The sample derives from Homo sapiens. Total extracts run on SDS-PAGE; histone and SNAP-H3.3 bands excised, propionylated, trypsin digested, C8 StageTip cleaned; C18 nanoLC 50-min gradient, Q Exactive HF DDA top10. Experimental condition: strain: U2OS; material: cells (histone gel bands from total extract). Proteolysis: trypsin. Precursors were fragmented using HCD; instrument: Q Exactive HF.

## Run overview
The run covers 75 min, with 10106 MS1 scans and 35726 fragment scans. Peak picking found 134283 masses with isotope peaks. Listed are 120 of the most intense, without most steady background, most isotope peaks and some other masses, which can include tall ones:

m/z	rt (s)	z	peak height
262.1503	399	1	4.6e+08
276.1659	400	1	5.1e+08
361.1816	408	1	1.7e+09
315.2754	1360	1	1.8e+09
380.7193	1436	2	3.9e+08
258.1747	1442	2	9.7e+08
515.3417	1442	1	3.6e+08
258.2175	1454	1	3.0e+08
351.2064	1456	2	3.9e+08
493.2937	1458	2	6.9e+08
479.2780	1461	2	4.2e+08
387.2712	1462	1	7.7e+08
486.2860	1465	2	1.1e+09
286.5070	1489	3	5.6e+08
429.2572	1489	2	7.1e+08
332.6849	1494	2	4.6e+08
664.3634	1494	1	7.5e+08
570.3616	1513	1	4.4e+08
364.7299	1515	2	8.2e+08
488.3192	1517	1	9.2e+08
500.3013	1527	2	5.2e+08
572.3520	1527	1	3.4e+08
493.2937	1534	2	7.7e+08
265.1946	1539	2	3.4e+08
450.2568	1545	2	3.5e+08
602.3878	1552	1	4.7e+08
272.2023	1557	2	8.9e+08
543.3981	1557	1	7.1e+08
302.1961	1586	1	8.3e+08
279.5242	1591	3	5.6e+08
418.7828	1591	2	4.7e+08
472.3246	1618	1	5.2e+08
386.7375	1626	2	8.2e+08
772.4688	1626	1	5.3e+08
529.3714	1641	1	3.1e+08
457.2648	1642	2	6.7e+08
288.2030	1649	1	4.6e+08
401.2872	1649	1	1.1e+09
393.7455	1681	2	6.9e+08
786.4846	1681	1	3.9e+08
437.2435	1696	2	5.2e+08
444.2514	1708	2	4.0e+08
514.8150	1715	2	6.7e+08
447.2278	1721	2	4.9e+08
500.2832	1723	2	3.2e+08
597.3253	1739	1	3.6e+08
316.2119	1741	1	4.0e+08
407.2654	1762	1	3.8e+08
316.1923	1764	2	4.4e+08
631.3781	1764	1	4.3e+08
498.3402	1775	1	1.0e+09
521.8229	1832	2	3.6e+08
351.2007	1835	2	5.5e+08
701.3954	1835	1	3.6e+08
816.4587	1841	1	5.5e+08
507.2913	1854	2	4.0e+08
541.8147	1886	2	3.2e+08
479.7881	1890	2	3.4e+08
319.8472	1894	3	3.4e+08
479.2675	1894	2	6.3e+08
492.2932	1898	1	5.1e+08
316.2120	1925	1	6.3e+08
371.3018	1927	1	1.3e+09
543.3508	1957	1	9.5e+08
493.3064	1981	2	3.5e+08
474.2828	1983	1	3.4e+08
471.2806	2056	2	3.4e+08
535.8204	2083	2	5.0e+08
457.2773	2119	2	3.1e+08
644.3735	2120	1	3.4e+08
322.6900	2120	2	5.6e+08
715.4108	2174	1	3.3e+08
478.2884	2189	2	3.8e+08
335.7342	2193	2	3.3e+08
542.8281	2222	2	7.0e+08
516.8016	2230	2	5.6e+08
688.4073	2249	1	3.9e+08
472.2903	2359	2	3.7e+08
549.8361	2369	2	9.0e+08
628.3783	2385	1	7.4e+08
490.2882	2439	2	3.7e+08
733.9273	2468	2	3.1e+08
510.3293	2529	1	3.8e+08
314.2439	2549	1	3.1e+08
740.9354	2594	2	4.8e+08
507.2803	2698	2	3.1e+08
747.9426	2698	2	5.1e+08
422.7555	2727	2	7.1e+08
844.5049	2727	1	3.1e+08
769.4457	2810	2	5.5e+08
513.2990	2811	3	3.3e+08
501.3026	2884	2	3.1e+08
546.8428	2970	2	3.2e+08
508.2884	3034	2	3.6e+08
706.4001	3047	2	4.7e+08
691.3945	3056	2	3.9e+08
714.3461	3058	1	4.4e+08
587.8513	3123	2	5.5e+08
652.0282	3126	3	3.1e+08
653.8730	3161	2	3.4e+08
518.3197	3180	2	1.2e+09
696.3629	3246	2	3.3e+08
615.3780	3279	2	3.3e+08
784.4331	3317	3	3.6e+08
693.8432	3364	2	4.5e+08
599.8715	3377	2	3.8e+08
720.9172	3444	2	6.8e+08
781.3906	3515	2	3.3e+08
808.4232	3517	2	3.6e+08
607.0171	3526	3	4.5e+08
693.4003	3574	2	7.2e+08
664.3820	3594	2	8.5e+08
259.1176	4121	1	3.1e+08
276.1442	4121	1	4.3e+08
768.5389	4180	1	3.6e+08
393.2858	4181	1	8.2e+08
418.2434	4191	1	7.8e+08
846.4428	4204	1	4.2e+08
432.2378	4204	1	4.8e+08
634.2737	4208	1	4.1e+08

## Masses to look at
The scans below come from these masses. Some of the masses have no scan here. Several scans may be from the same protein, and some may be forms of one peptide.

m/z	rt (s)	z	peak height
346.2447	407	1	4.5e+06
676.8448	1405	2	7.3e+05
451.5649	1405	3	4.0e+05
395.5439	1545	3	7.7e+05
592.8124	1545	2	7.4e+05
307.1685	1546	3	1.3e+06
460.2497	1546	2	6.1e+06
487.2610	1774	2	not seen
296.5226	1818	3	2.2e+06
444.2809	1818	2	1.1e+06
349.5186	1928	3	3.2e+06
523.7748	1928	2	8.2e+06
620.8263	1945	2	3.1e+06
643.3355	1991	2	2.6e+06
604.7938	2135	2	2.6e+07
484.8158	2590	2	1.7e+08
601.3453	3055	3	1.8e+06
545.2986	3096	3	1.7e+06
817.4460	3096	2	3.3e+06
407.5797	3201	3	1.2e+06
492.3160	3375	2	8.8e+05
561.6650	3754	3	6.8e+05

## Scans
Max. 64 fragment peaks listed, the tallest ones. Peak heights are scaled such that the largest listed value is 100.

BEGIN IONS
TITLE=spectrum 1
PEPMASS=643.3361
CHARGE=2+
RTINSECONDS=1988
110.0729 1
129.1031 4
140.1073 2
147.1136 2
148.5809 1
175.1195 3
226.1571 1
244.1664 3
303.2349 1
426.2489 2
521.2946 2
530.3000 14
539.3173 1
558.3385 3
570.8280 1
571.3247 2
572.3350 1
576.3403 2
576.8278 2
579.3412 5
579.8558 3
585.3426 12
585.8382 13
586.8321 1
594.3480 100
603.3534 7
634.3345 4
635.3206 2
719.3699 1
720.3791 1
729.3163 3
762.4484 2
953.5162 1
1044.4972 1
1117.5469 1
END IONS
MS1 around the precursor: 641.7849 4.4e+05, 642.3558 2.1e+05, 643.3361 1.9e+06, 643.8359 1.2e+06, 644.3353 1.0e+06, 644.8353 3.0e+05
Best hit: RLSS(ph)LRASTSK [0.25]; alternatively RLS(ph)SLRASTSK [0.10]
The peaks do not settle the modification site.
Protein: Small ribosomal subunit protein eS6 (RPS6, P62753), if the peptide is right
Fragment matches (first sequence): y1 = 147.1136, y7 = 762.4484, y1-H2O = 129.1031, b4-H3PO4 = 426.2489, b10-H3PO4++ = 521.2946, p-H3PO4++ = 594.3480, p-H2O++ = 634.3345

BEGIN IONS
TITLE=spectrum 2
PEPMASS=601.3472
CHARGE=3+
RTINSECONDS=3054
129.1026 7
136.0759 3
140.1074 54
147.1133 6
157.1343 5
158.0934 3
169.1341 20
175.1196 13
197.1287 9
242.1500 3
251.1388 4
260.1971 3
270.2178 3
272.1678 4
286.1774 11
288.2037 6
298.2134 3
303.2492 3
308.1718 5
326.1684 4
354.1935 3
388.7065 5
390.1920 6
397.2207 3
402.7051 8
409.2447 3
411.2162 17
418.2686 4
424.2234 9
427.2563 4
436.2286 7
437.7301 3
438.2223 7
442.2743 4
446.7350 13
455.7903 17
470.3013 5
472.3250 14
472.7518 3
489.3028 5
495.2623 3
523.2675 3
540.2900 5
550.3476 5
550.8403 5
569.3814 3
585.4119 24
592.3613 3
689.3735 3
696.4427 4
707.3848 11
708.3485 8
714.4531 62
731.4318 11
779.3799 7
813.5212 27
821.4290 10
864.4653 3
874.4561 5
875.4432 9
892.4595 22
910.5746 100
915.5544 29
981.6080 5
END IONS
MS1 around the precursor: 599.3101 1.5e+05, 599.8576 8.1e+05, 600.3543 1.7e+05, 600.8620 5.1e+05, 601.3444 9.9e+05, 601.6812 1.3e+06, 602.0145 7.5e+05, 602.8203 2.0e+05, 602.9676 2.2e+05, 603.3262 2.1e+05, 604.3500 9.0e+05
Best hit: IGHQSK(prop)NAPVELK(prop)IR [0.90]
Protein: 26S proteasome non-ATPase regulatory subunit 5 (PSMD5, Q16401)
Fragment matches: y1 = 175.1196, y2 = 288.2037, y3 = 472.3250, y4 = 585.4119, y5 = 714.4531, y6 = 813.5212, y7 = 910.5746, y7++ = 455.7903, y8 = 981.6080, b3 = 308.1718, b4 = 436.2286, b5 = 523.2675, b6 = 707.3848, b6++ = 354.1935, b7 = 821.4290, b7++ = 411.2162, b8 = 892.4595, b8++ = 446.7350, b9++ = 495.2623, y1-NH3 = 158.0934, y5-H2O = 696.4427, b6-H2O = 689.3735, b7-NH3++ = 402.7051, b8-H2O = 874.4561, b8-NH3 = 875.4432, b8-H2O++ = 437.7301, b8-NH3++ = 438.2223, a8 = 864.4653, internal PV-CO = 169.1341, internal PV = 197.1287, internal LK(prop)-CO = 270.2178, internal LK(prop) = 298.2134, internal ELK(prop)-H2O = 409.2447, internal ELK(prop) = 427.2563

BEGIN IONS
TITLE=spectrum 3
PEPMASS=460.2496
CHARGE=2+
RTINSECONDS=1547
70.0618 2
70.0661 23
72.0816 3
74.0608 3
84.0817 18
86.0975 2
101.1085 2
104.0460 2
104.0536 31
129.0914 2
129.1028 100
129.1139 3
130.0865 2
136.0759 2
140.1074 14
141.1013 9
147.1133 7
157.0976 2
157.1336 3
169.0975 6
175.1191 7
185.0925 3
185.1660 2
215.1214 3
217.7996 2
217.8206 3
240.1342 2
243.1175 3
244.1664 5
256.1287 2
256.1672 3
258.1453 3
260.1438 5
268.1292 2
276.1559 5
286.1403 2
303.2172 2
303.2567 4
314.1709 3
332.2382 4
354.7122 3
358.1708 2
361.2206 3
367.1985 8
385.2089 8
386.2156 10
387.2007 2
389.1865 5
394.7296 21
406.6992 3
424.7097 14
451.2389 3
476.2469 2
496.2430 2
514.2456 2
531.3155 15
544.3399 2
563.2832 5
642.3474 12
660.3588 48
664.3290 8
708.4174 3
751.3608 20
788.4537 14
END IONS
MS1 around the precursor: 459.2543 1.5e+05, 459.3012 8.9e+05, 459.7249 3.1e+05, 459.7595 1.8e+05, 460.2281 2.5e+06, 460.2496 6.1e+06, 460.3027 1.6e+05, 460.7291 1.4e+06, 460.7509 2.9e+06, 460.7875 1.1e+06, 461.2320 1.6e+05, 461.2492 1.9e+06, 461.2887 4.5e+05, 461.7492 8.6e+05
Best hit: MKEAK(prop)EK [0.85]
Protein: Small ribosomal subunit protein eS6 (RPS6, P62753)
Fragment matches: y1 = 147.1133, y2 = 276.1559, y4 = 531.3155, y5 = 660.3588, y6 = 788.4537, y6++ = 394.7296, b2 = 260.1438, b3 = 389.1865, b6++ = 387.2007, y1-H2O = 129.1028, y1-NH3 = 130.0865, y2-H2O = 258.1453, y5-H2O = 642.3474, y6-NH3++ = 386.2156, b2-NH3 = 243.1175, internal EAK(prop)-H2O = 367.1985, internal EAK(prop) = 385.2089, immonium K-NH3 = 84.0817, immonium K = 101.1085, immonium M = 104.0536

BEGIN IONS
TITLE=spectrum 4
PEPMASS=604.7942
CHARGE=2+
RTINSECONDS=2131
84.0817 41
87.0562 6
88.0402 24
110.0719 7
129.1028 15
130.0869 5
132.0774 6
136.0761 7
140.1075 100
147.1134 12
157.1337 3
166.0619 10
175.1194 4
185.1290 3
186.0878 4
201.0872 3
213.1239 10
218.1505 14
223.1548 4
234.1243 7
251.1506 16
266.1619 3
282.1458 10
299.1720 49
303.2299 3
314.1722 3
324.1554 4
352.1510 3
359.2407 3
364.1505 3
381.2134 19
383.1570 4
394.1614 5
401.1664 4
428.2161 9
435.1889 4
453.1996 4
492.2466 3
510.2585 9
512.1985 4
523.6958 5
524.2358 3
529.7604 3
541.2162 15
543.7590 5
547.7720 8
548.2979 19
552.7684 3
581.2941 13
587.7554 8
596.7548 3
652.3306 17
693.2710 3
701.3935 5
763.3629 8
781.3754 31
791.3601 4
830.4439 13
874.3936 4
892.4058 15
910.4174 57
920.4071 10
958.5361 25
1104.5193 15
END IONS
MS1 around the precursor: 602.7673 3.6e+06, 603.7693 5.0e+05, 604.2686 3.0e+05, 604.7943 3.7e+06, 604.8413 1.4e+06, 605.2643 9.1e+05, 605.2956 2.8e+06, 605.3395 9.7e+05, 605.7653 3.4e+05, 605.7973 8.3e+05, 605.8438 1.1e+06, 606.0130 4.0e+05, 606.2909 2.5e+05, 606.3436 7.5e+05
Best hit: NK(prop)EEAAEYAK [0.90]
Protein: Small ribosomal subunit protein eS6 (RPS6, P62753)
Fragment matches: y1 = 147.1134, y2 = 218.1505, y3 = 381.2134, y4 = 510.2585, y5 = 581.2941, y6 = 652.3306, y7 = 781.3754, y8 = 910.4174, y9++ = 547.7720, b2 = 299.1720, b3 = 428.2161, y1-H2O = 129.1028, y1-NH3 = 130.0869, y4-H2O = 492.2466, y7-H2O = 763.3629, y8-H2O = 892.4058, b2-NH3 = 282.1458, a1 = 87.0562, internal AEY = 364.1505, internal EEAA = 401.1664, internal AAEY = 435.1889, immonium K-NH3 = 84.0817, immonium Y = 136.0761

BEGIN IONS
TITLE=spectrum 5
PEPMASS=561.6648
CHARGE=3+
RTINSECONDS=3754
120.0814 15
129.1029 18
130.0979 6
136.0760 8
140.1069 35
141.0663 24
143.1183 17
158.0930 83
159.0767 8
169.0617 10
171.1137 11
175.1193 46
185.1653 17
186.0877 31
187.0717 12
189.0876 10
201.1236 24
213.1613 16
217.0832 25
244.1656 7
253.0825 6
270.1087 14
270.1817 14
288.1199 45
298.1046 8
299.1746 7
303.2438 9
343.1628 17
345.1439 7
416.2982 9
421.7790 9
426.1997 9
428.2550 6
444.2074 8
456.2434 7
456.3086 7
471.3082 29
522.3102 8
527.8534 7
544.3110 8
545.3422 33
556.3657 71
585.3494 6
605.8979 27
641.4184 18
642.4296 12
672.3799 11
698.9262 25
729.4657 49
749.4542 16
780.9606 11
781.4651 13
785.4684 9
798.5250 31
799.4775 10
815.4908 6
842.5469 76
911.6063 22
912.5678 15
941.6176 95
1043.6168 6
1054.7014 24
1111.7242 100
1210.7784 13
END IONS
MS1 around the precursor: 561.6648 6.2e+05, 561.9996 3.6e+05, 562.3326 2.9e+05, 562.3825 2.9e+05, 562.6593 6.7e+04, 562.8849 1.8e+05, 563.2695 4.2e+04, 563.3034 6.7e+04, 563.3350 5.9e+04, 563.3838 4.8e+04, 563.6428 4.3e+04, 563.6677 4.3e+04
Best hit: NATDAVGIVLK(prop)ELKR [0.90]
Protein: Small ribosomal subunit protein mS29 (DAP3, P51398)
Fragment matches: y1 = 175.1193, y3 = 416.2982, y4 = 545.3422, y5 = 729.4657, y6 = 842.5469, y6++ = 421.7790, y7 = 941.6176, y7++ = 471.3082, y8 = 1054.7014, y8++ = 527.8534, y9 = 1111.7242, y9++ = 556.3657, y10 = 1210.7784, y10++ = 605.8979, y11++ = 641.4184, y12++ = 698.9262, y13++ = 749.4542, b2 = 186.0877, b2-NH3 = 169.0617, b3-NH3 = 270.1087, a2 = 158.0930, internal AV-CO = 143.1183, internal DA-CO = 159.0767, internal AV = 171.1137, internal IV-CO = 185.1653, internal DA = 187.0717, internal TD-CO = 189.0876, internal IV = 213.1613, internal TD = 217.0832, internal VGI = 270.1817, internal ATD = 288.1199, internal DAVG = 343.1628

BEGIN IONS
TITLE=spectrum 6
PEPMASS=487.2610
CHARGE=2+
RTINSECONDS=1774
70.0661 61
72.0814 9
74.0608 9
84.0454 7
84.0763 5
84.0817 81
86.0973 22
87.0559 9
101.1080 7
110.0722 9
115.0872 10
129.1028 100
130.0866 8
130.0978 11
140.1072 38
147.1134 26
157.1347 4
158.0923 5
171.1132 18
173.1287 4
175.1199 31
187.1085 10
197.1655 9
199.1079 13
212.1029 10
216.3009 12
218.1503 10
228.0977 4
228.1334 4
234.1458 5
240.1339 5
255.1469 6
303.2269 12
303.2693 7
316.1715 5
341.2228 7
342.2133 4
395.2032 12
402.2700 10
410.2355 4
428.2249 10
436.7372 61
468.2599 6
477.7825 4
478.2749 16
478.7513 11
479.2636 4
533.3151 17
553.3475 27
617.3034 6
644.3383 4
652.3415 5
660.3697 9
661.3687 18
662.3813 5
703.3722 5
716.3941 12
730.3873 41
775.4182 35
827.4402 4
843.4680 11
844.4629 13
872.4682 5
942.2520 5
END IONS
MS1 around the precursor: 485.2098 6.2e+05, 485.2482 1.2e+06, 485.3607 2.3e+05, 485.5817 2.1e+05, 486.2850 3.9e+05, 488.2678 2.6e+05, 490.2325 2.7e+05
Best hit: TPNQMK(prop)AK [0.90]
Protein: Serine/arginine-rich splicing factor 10 (SRSF10, O75494)
Fragment matches: y1 = 147.1134, y2 = 218.1503, y3 = 402.2700, y4 = 533.3151, y5 = 661.3687, y6 = 775.4182, y7 = 872.4682, y7++ = 436.7372, b2 = 199.1079, y1-H2O = 129.1028, y1-NH3 = 130.0866, y5-NH3 = 644.3383, y7-NH3++ = 428.2249, a1 = 74.0608, a2 = 171.1132, p-NH3++ = 478.7513, immonium P = 70.0661, immonium Q-NH3 = 84.0454, immonium K-NH3 = 84.0817, immonium N = 87.0559, immonium K = 101.1080

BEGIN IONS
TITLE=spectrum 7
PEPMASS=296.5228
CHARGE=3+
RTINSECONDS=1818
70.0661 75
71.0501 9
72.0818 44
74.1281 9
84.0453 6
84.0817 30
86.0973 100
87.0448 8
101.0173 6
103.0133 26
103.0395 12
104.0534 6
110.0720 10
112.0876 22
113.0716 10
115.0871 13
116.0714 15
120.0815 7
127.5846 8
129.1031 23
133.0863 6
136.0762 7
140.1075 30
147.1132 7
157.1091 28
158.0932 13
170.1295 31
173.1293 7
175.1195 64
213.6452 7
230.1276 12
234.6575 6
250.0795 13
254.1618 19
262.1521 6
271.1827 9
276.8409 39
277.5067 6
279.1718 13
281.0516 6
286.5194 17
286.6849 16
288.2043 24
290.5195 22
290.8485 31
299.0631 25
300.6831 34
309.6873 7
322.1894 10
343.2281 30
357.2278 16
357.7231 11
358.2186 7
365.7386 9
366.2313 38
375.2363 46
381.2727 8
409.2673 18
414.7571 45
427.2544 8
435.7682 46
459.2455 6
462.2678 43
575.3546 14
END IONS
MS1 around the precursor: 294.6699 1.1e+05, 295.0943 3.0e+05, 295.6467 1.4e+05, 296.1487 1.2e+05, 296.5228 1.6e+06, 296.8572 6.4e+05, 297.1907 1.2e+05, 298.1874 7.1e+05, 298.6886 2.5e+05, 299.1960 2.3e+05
Best hit: RRLSSLR [0.99]
Protein: Small ribosomal subunit protein eS6 (RPS6, P62753)
Fragment matches: y1 = 175.1195, y2 = 288.2043, y3 = 375.2363, y4 = 462.2678, y5 = 575.3546, y6++ = 366.2313, b2++ = 157.1091, b5++ = 300.6831, b6++ = 357.2278, y1-NH3 = 158.0932, y5-H2O++ = 279.1718, b3-NH3 = 409.2673, p-H2O+++ = 290.5195, p-NH3+++ = 290.8485, immonium L/I = 86.0973, immonium R-NH3 = 112.0876

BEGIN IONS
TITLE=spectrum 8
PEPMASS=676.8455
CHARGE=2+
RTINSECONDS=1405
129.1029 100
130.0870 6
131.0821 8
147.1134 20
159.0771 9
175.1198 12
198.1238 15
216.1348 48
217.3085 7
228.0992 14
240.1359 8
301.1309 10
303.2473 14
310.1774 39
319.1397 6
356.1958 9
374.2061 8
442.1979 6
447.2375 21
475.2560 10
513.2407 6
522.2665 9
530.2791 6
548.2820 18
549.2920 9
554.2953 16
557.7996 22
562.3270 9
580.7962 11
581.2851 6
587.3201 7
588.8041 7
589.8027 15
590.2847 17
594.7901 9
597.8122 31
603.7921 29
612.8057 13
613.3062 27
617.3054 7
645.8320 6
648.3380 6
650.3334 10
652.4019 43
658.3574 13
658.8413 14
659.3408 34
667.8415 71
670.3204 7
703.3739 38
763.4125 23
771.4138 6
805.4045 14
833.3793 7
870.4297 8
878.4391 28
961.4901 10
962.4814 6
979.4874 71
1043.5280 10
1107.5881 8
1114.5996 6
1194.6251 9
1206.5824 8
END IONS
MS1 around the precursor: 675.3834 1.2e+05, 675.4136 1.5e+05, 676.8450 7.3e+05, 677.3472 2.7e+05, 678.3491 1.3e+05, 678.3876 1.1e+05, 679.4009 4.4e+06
Best hit: GTSKTDSKTHYK [0.99]
Protein: Serine/arginine-rich splicing factor 10 (SRSF10, O75494)
Fragment matches: y1 = 147.1134, y2 = 310.1774, y3 = 447.2375, y4 = 548.2820, y6 = 763.4125, y7 = 878.4391, y8 = 979.4874, y9 = 1107.5881, y9++ = 554.2953, y10 = 1194.6251, y10++ = 597.8122, y11++ = 648.3380, b2 = 159.0771, b4 = 374.2061, b5 = 475.2560, b6 = 590.2847, b8 = 805.4045, b10 = 1043.5280, b10++ = 522.2665, b11 = 1206.5824, b11++ = 603.7921, y1-H2O = 129.1029, y1-NH3 = 130.0870, y4-H2O = 530.2791, y8-H2O = 961.4901, y10-H2O++ = 588.8041, b3-H2O = 228.0992, b4-H2O = 356.1958, b11-H2O++ = 594.7901, a2 = 131.0821, p-H2O++ = 667.8415, internal SK-H2O = 198.1238, internal SK = 216.1348, internal HY = 301.1309

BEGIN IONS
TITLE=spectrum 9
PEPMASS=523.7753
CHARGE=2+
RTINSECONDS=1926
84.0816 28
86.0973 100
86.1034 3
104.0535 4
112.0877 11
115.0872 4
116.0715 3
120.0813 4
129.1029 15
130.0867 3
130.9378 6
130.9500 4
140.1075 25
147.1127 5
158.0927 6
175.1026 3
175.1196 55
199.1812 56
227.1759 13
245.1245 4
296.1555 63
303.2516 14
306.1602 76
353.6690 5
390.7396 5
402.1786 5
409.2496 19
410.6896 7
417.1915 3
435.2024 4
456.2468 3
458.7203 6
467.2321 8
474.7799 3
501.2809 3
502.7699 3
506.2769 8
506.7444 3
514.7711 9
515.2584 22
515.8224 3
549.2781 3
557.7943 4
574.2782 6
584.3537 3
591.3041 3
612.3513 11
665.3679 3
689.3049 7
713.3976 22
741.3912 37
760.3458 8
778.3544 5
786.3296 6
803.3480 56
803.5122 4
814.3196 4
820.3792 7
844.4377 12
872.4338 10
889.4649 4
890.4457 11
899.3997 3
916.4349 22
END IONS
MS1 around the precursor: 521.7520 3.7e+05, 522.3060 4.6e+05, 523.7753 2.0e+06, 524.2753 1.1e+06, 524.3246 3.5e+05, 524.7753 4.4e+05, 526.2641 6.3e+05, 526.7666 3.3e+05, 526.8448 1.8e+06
Best hit: IINDREMR [0.99]
Protein: ADP-ribosylation factor 6 (ARF6, P62330)
Fragment matches: y1 = 175.1196, y2 = 306.1602, y3 = 435.2024, y4 = 591.3041, y4++ = 296.1555, y5++ = 353.6690, y6 = 820.3792, y6++ = 410.6896, y7++ = 467.2321, b2 = 227.1759, b4 = 456.2468, b5 = 612.3513, b6 = 741.3912, b7 = 872.4338, y1-NH3 = 158.0927, y3-H2O = 417.1915, y4-NH3 = 574.2782, y5-NH3 = 689.3049, y6-NH3 = 803.3480, y6-NH3++ = 402.1786, y7-NH3 = 916.4349, y7-NH3++ = 458.7203, a2 = 199.1812, a5 = 584.3537, a6 = 713.3976, a7 = 844.4377, p-H2O++ = 514.7711, p-NH3++ = 515.2584, immonium L/I = 86.0973, immonium M = 104.0535, immonium R-NH3 = 112.0877

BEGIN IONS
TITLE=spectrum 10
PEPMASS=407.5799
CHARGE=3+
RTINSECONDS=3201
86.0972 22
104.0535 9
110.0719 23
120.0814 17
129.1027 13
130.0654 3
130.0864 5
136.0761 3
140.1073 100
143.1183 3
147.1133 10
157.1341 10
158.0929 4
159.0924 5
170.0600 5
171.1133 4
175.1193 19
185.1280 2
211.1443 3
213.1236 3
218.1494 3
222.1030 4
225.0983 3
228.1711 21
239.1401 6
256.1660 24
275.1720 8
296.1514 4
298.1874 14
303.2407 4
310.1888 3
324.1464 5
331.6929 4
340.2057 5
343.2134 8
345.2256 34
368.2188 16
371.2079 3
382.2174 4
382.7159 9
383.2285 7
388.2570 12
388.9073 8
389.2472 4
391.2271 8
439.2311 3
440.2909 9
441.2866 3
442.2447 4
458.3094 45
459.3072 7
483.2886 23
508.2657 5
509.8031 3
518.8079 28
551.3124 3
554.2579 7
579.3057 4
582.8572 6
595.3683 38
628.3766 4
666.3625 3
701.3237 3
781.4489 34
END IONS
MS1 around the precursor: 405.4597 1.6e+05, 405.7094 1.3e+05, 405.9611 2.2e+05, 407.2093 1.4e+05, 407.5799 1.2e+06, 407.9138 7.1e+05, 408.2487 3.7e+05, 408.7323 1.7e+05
Best hit: K(prop)AK(prop)WHLGIR [0.70]; alternatively (prop)-KAK(prop)WHLGIR [0.20]
The peaks do not settle the modification site.
Protein: 5'-AMP-activated protein kinase catalytic subunit alpha-2 (PRKAA2, P54646) (or a close relative)
Fragment matches (first sequence): y1 = 175.1193, y3 = 345.2256, y4 = 458.3094, y5 = 595.3683, y5++ = 298.1874, y6 = 781.4489, y6++ = 391.2271, y7++ = 483.2886, y8++ = 518.8079, b2 = 256.1660, b3 = 440.2909, b5++ = 382.2174, y1-NH3 = 158.0929, y4-NH3 = 441.2866, y6-NH3++ = 382.7159, b2-NH3 = 239.1401, a1 = 157.1341, a2 = 228.1711, internal LG-CO = 143.1183, internal LG = 171.1133, internal WH-CO = 296.1514, internal WH = 324.1464, internal K(prop)W-CO = 343.2134, internal K(prop)W = 371.2079, internal AK(prop)W = 442.2447, internal K(prop)WH = 508.2657, internal AK(prop)WH = 579.3057, immonium L/I = 86.0972, immonium H = 110.0719, immonium W = 159.0924

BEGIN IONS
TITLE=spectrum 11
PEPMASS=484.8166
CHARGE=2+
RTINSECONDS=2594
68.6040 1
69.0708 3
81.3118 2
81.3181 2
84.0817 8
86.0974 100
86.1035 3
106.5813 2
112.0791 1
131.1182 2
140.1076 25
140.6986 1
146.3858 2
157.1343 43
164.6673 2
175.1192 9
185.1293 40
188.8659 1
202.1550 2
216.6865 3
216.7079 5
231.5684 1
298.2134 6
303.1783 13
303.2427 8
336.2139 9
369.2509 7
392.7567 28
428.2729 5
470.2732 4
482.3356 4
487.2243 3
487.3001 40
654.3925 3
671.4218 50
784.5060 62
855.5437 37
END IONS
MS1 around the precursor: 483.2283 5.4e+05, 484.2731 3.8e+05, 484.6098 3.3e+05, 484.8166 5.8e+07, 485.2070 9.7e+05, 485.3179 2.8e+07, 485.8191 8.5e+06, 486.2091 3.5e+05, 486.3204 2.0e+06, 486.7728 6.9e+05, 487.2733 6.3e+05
Best hit: IALK(prop)K(prop)QR [0.90]
Protein: Small ribosomal subunit protein eS6 (RPS6, P62753)
Fragment matches: y1 = 175.1192, y2 = 303.1783, y3 = 487.3001, y4 = 671.4218, y4++ = 336.2139, y5 = 784.5060, y5++ = 392.7567, y6 = 855.5437, y6++ = 428.2729, b2 = 185.1293, b3 = 298.2134, b4 = 482.3356, y3-NH3 = 470.2732, y4-NH3 = 654.3925, a2 = 157.1343, internal K(prop)K(prop) = 369.2509, immonium L/I = 86.0974

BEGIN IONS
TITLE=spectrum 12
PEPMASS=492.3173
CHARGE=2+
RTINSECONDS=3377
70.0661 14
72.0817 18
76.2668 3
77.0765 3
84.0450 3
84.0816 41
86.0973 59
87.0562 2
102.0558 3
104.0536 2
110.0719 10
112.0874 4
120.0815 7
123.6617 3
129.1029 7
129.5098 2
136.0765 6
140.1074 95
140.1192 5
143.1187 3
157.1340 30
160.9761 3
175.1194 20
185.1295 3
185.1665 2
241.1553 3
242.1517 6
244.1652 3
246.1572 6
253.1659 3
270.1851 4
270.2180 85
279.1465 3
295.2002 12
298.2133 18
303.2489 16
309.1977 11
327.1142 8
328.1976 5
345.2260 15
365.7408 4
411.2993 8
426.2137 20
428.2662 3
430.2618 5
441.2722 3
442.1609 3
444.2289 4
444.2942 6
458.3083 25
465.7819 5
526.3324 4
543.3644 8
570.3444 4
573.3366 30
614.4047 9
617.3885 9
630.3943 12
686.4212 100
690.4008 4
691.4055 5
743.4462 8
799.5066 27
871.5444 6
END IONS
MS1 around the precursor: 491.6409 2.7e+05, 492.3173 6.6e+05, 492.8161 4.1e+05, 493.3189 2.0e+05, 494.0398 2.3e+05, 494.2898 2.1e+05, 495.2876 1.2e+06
Best hit: K(prop)LLDIVAR [0.90]
Protein: Heat shock protein 75 kDa, mitochondrial (TRAP1, Q12931)
Fragment matches: y1 = 175.1194, y2 = 246.1572, y3 = 345.2260, y4 = 458.3083, y5 = 573.3366, y6 = 686.4212, y7 = 799.5066, b2 = 298.2133, b3 = 411.2993, y3-NH3 = 328.1976, a1 = 157.1340, a2 = 270.2180, internal LDIV = 441.2722, immonium V = 72.0817, immonium L/I = 86.0973, immonium R-NH3 = 112.0874

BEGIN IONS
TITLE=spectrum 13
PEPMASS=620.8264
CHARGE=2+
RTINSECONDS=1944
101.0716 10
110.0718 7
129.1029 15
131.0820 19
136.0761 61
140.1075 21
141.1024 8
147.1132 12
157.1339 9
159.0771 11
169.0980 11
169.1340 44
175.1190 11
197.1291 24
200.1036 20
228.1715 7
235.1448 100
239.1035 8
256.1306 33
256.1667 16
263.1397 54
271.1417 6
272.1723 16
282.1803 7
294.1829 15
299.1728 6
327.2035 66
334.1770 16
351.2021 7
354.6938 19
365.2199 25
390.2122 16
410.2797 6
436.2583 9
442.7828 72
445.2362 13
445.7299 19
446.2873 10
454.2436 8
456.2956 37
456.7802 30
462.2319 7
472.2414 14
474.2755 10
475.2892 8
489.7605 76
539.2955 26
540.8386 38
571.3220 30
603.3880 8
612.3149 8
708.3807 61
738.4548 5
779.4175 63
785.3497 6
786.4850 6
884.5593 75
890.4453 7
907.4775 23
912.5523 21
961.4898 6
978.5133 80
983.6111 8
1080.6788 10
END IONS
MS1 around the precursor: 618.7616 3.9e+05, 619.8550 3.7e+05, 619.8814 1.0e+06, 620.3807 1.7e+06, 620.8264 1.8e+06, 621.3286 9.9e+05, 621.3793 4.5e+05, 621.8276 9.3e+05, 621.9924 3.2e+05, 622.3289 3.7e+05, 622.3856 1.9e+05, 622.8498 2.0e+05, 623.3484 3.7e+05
Best hit: YVAQAHDK(prop)PR [0.90]
Protein: Heat shock protein 75 kDa, mitochondrial (TRAP1, Q12931)
Fragment matches: y1 = 175.1190, y2 = 272.1723, y3 = 456.2956, y4 = 571.3220, y5 = 708.3807, y5++ = 354.6938, y6 = 779.4175, y6++ = 390.2122, y7 = 907.4775, y7++ = 454.2436, y8 = 978.5133, y8++ = 489.7605, y9++ = 539.2955, b2 = 263.1397, b3 = 334.1770, b4 = 462.2319, y7-NH3 = 890.4453, y7-H2O++ = 445.2362, y7-NH3++ = 445.7299, y8-NH3 = 961.4898, a2 = 235.1448, p-NH3++ = 612.3149, internal AQ = 200.1036, internal AQA = 271.1417, internal K(prop)P = 282.1803, internal VAQ = 299.1728, immonium Q = 101.0716, immonium H = 110.0718, immonium Y = 136.0761

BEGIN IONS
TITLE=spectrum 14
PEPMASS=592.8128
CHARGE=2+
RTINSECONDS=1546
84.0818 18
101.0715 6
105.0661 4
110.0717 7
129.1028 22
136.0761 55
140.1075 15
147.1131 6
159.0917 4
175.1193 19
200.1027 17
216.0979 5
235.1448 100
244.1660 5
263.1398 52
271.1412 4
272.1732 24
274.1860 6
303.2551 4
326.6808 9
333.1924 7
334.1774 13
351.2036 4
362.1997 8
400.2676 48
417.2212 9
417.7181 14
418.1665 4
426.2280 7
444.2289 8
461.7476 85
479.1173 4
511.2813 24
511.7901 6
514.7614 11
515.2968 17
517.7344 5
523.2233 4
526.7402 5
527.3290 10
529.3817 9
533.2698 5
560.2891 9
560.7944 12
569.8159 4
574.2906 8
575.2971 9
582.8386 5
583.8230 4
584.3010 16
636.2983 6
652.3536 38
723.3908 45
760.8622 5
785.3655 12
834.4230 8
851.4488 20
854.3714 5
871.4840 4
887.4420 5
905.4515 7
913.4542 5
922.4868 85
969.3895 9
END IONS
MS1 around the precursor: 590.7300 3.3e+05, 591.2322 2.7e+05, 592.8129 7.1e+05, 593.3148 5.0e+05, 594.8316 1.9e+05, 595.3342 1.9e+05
Against scan 13, the neutral mass is about 56.03 Da lighter. Shared peaks include that scan's b2, b3, y1 and y2. Moved by the same mass, divided by the ion's charge: scan 13's y3 to 400.2676, y4 to 515.2968, y5 to 652.3536, y5++ to 326.6808, y6 to 723.3908.
Best hit: YVAQAHDKPR [0.99]
Protein: Heat shock protein 75 kDa, mitochondrial (TRAP1, Q12931)
Fragment matches: y1 = 175.1193, y2 = 272.1732, y3 = 400.2676, y4 = 515.2968, y5 = 652.3536, y5++ = 326.6808, y6 = 723.3908, y6++ = 362.1997, y7 = 851.4488, y7++ = 426.2280, y8 = 922.4868, y8++ = 461.7476, y9++ = 511.2813, b2 = 263.1398, b3 = 334.1774, b5 = 533.2698, b7 = 785.3655, b8 = 913.4542, y7-NH3 = 834.4230, y7-H2O++ = 417.2212, y7-NH3++ = 417.7181, b4-H2O = 444.2289, a2 = 235.1448, p-NH3++ = 584.3010, internal AQ = 200.1027, internal AQA = 271.1412, immonium K-NH3 = 84.0818, immonium Q = 101.0715, immonium H = 110.0717, immonium Y = 136.0761

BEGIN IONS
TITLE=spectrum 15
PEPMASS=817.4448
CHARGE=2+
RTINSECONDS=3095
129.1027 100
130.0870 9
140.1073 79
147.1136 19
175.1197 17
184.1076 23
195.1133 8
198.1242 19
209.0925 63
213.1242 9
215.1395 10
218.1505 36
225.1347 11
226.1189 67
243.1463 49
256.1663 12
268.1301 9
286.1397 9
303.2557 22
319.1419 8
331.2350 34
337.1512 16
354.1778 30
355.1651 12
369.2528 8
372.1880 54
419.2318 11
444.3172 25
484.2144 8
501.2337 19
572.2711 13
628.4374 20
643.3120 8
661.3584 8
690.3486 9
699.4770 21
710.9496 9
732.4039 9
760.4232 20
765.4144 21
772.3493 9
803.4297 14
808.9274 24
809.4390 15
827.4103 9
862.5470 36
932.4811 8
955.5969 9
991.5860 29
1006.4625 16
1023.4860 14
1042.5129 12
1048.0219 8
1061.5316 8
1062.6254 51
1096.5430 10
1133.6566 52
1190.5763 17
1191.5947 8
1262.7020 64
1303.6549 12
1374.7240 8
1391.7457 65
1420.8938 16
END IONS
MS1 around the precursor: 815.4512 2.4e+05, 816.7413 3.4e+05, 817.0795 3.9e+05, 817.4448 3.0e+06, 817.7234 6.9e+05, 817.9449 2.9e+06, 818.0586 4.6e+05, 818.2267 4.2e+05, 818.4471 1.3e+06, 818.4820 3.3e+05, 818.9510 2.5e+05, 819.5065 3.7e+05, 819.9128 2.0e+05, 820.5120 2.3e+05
Relative to scan 4, this peptide measures about 425.30 Da heavier. Recurring here: that scan's y1 and y2. Shifted by that mass, divided by the ion's charge: that scan's y9++ to 760.4232 (y13++ here).
Best hit: NKEEAAEYAK(prop)LLAK [0.90]
Protein: Small ribosomal subunit protein eS6 (RPS6, P62753)
Fragment matches: y1 = 147.1136, y2 = 218.1505, y3 = 331.2350, y4 = 444.3172, y5 = 628.4374, y6 = 699.4770, y7 = 862.5470, y8 = 991.5860, y9 = 1062.6254, y10 = 1133.6566, y11 = 1262.7020, y12 = 1391.7457, y13++ = 760.4232, b2 = 243.1463, b3 = 372.1880, b4 = 501.2337, b5 = 572.2711, b6 = 643.3120, b7 = 772.3493, b9 = 1006.4625, b10 = 1190.5763, b11 = 1303.6549, y1-H2O = 129.1027, y1-NH3 = 130.0870, y12-NH3 = 1374.7240, b2-H2O = 225.1347, b2-NH3 = 226.1189, b3-H2O = 354.1778, b3-NH3 = 355.1651, p-NH3++ = 808.9274, internal AK(prop) = 256.1663, internal AK(prop)L = 369.2528, internal YAK(prop) = 419.2318

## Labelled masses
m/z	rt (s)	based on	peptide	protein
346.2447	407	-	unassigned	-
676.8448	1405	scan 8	GTSKTDSKTHYK	SRSF10
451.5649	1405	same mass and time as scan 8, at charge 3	GTSKTDSKTHYK	SRSF10
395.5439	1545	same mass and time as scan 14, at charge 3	YVAQAHDKPR	TRAP1
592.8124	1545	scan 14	YVAQAHDKPR	TRAP1
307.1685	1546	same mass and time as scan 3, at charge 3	MKEAK(prop)EK	RPS6
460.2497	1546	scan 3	MKEAK(prop)EK	RPS6
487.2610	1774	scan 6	TPNQMK(prop)AK	SRSF10
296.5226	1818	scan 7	RRLSSLR	RPS6
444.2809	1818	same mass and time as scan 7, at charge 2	RRLSSLR	RPS6
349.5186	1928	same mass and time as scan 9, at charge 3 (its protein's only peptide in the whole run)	IINDREMR	ARF6 (rests on one peptide)
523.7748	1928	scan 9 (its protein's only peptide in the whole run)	IINDREMR	ARF6 (rests on one peptide)
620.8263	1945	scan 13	YVAQAHDK(prop)PR	TRAP1
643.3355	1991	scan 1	RLSS(ph)LRASTSK (only a guess)	RPS6, if the peptide is right
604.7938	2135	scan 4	NK(prop)EEAAEYAK	RPS6
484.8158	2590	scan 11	IALK(prop)K(prop)QR	RPS6
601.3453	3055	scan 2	IGHQSK(prop)NAPVELK(prop)IR	PSMD5
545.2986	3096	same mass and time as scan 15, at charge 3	NKEEAAEYAK(prop)LLAK	RPS6
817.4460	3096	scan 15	NKEEAAEYAK(prop)LLAK	RPS6
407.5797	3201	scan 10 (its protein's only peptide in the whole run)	K(prop)AK(prop)WHLGIR (site uncertain)	PRKAA2 (or a close relative) (rests on one peptide)
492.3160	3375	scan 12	K(prop)LLDIVAR	TRAP1
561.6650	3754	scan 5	NATDAVGIVLK(prop)ELKR	DAP3

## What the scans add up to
- Scans 3, 4, 7, 11 and 15: 5 peptides of Small ribosomal subunit protein eS6 (RPS6, P62753). These scans cover residues 192-198, 202-215, 217-223 and 232-238 of its 249 residues. Scan 1 may belong here too.
- Scans 6 and 8: 2 peptides of Serine/arginine-rich splicing factor 10 (SRSF10, O75494). These scans cover residues 92-99 and 207-218 of its 262 residues.
- Scans 12, 13 and 14: 2 peptides of Heat shock protein 75 kDa, mitochondrial (TRAP1, Q12931). These scans cover residues 96-103 and 317-326 of its 704 residues.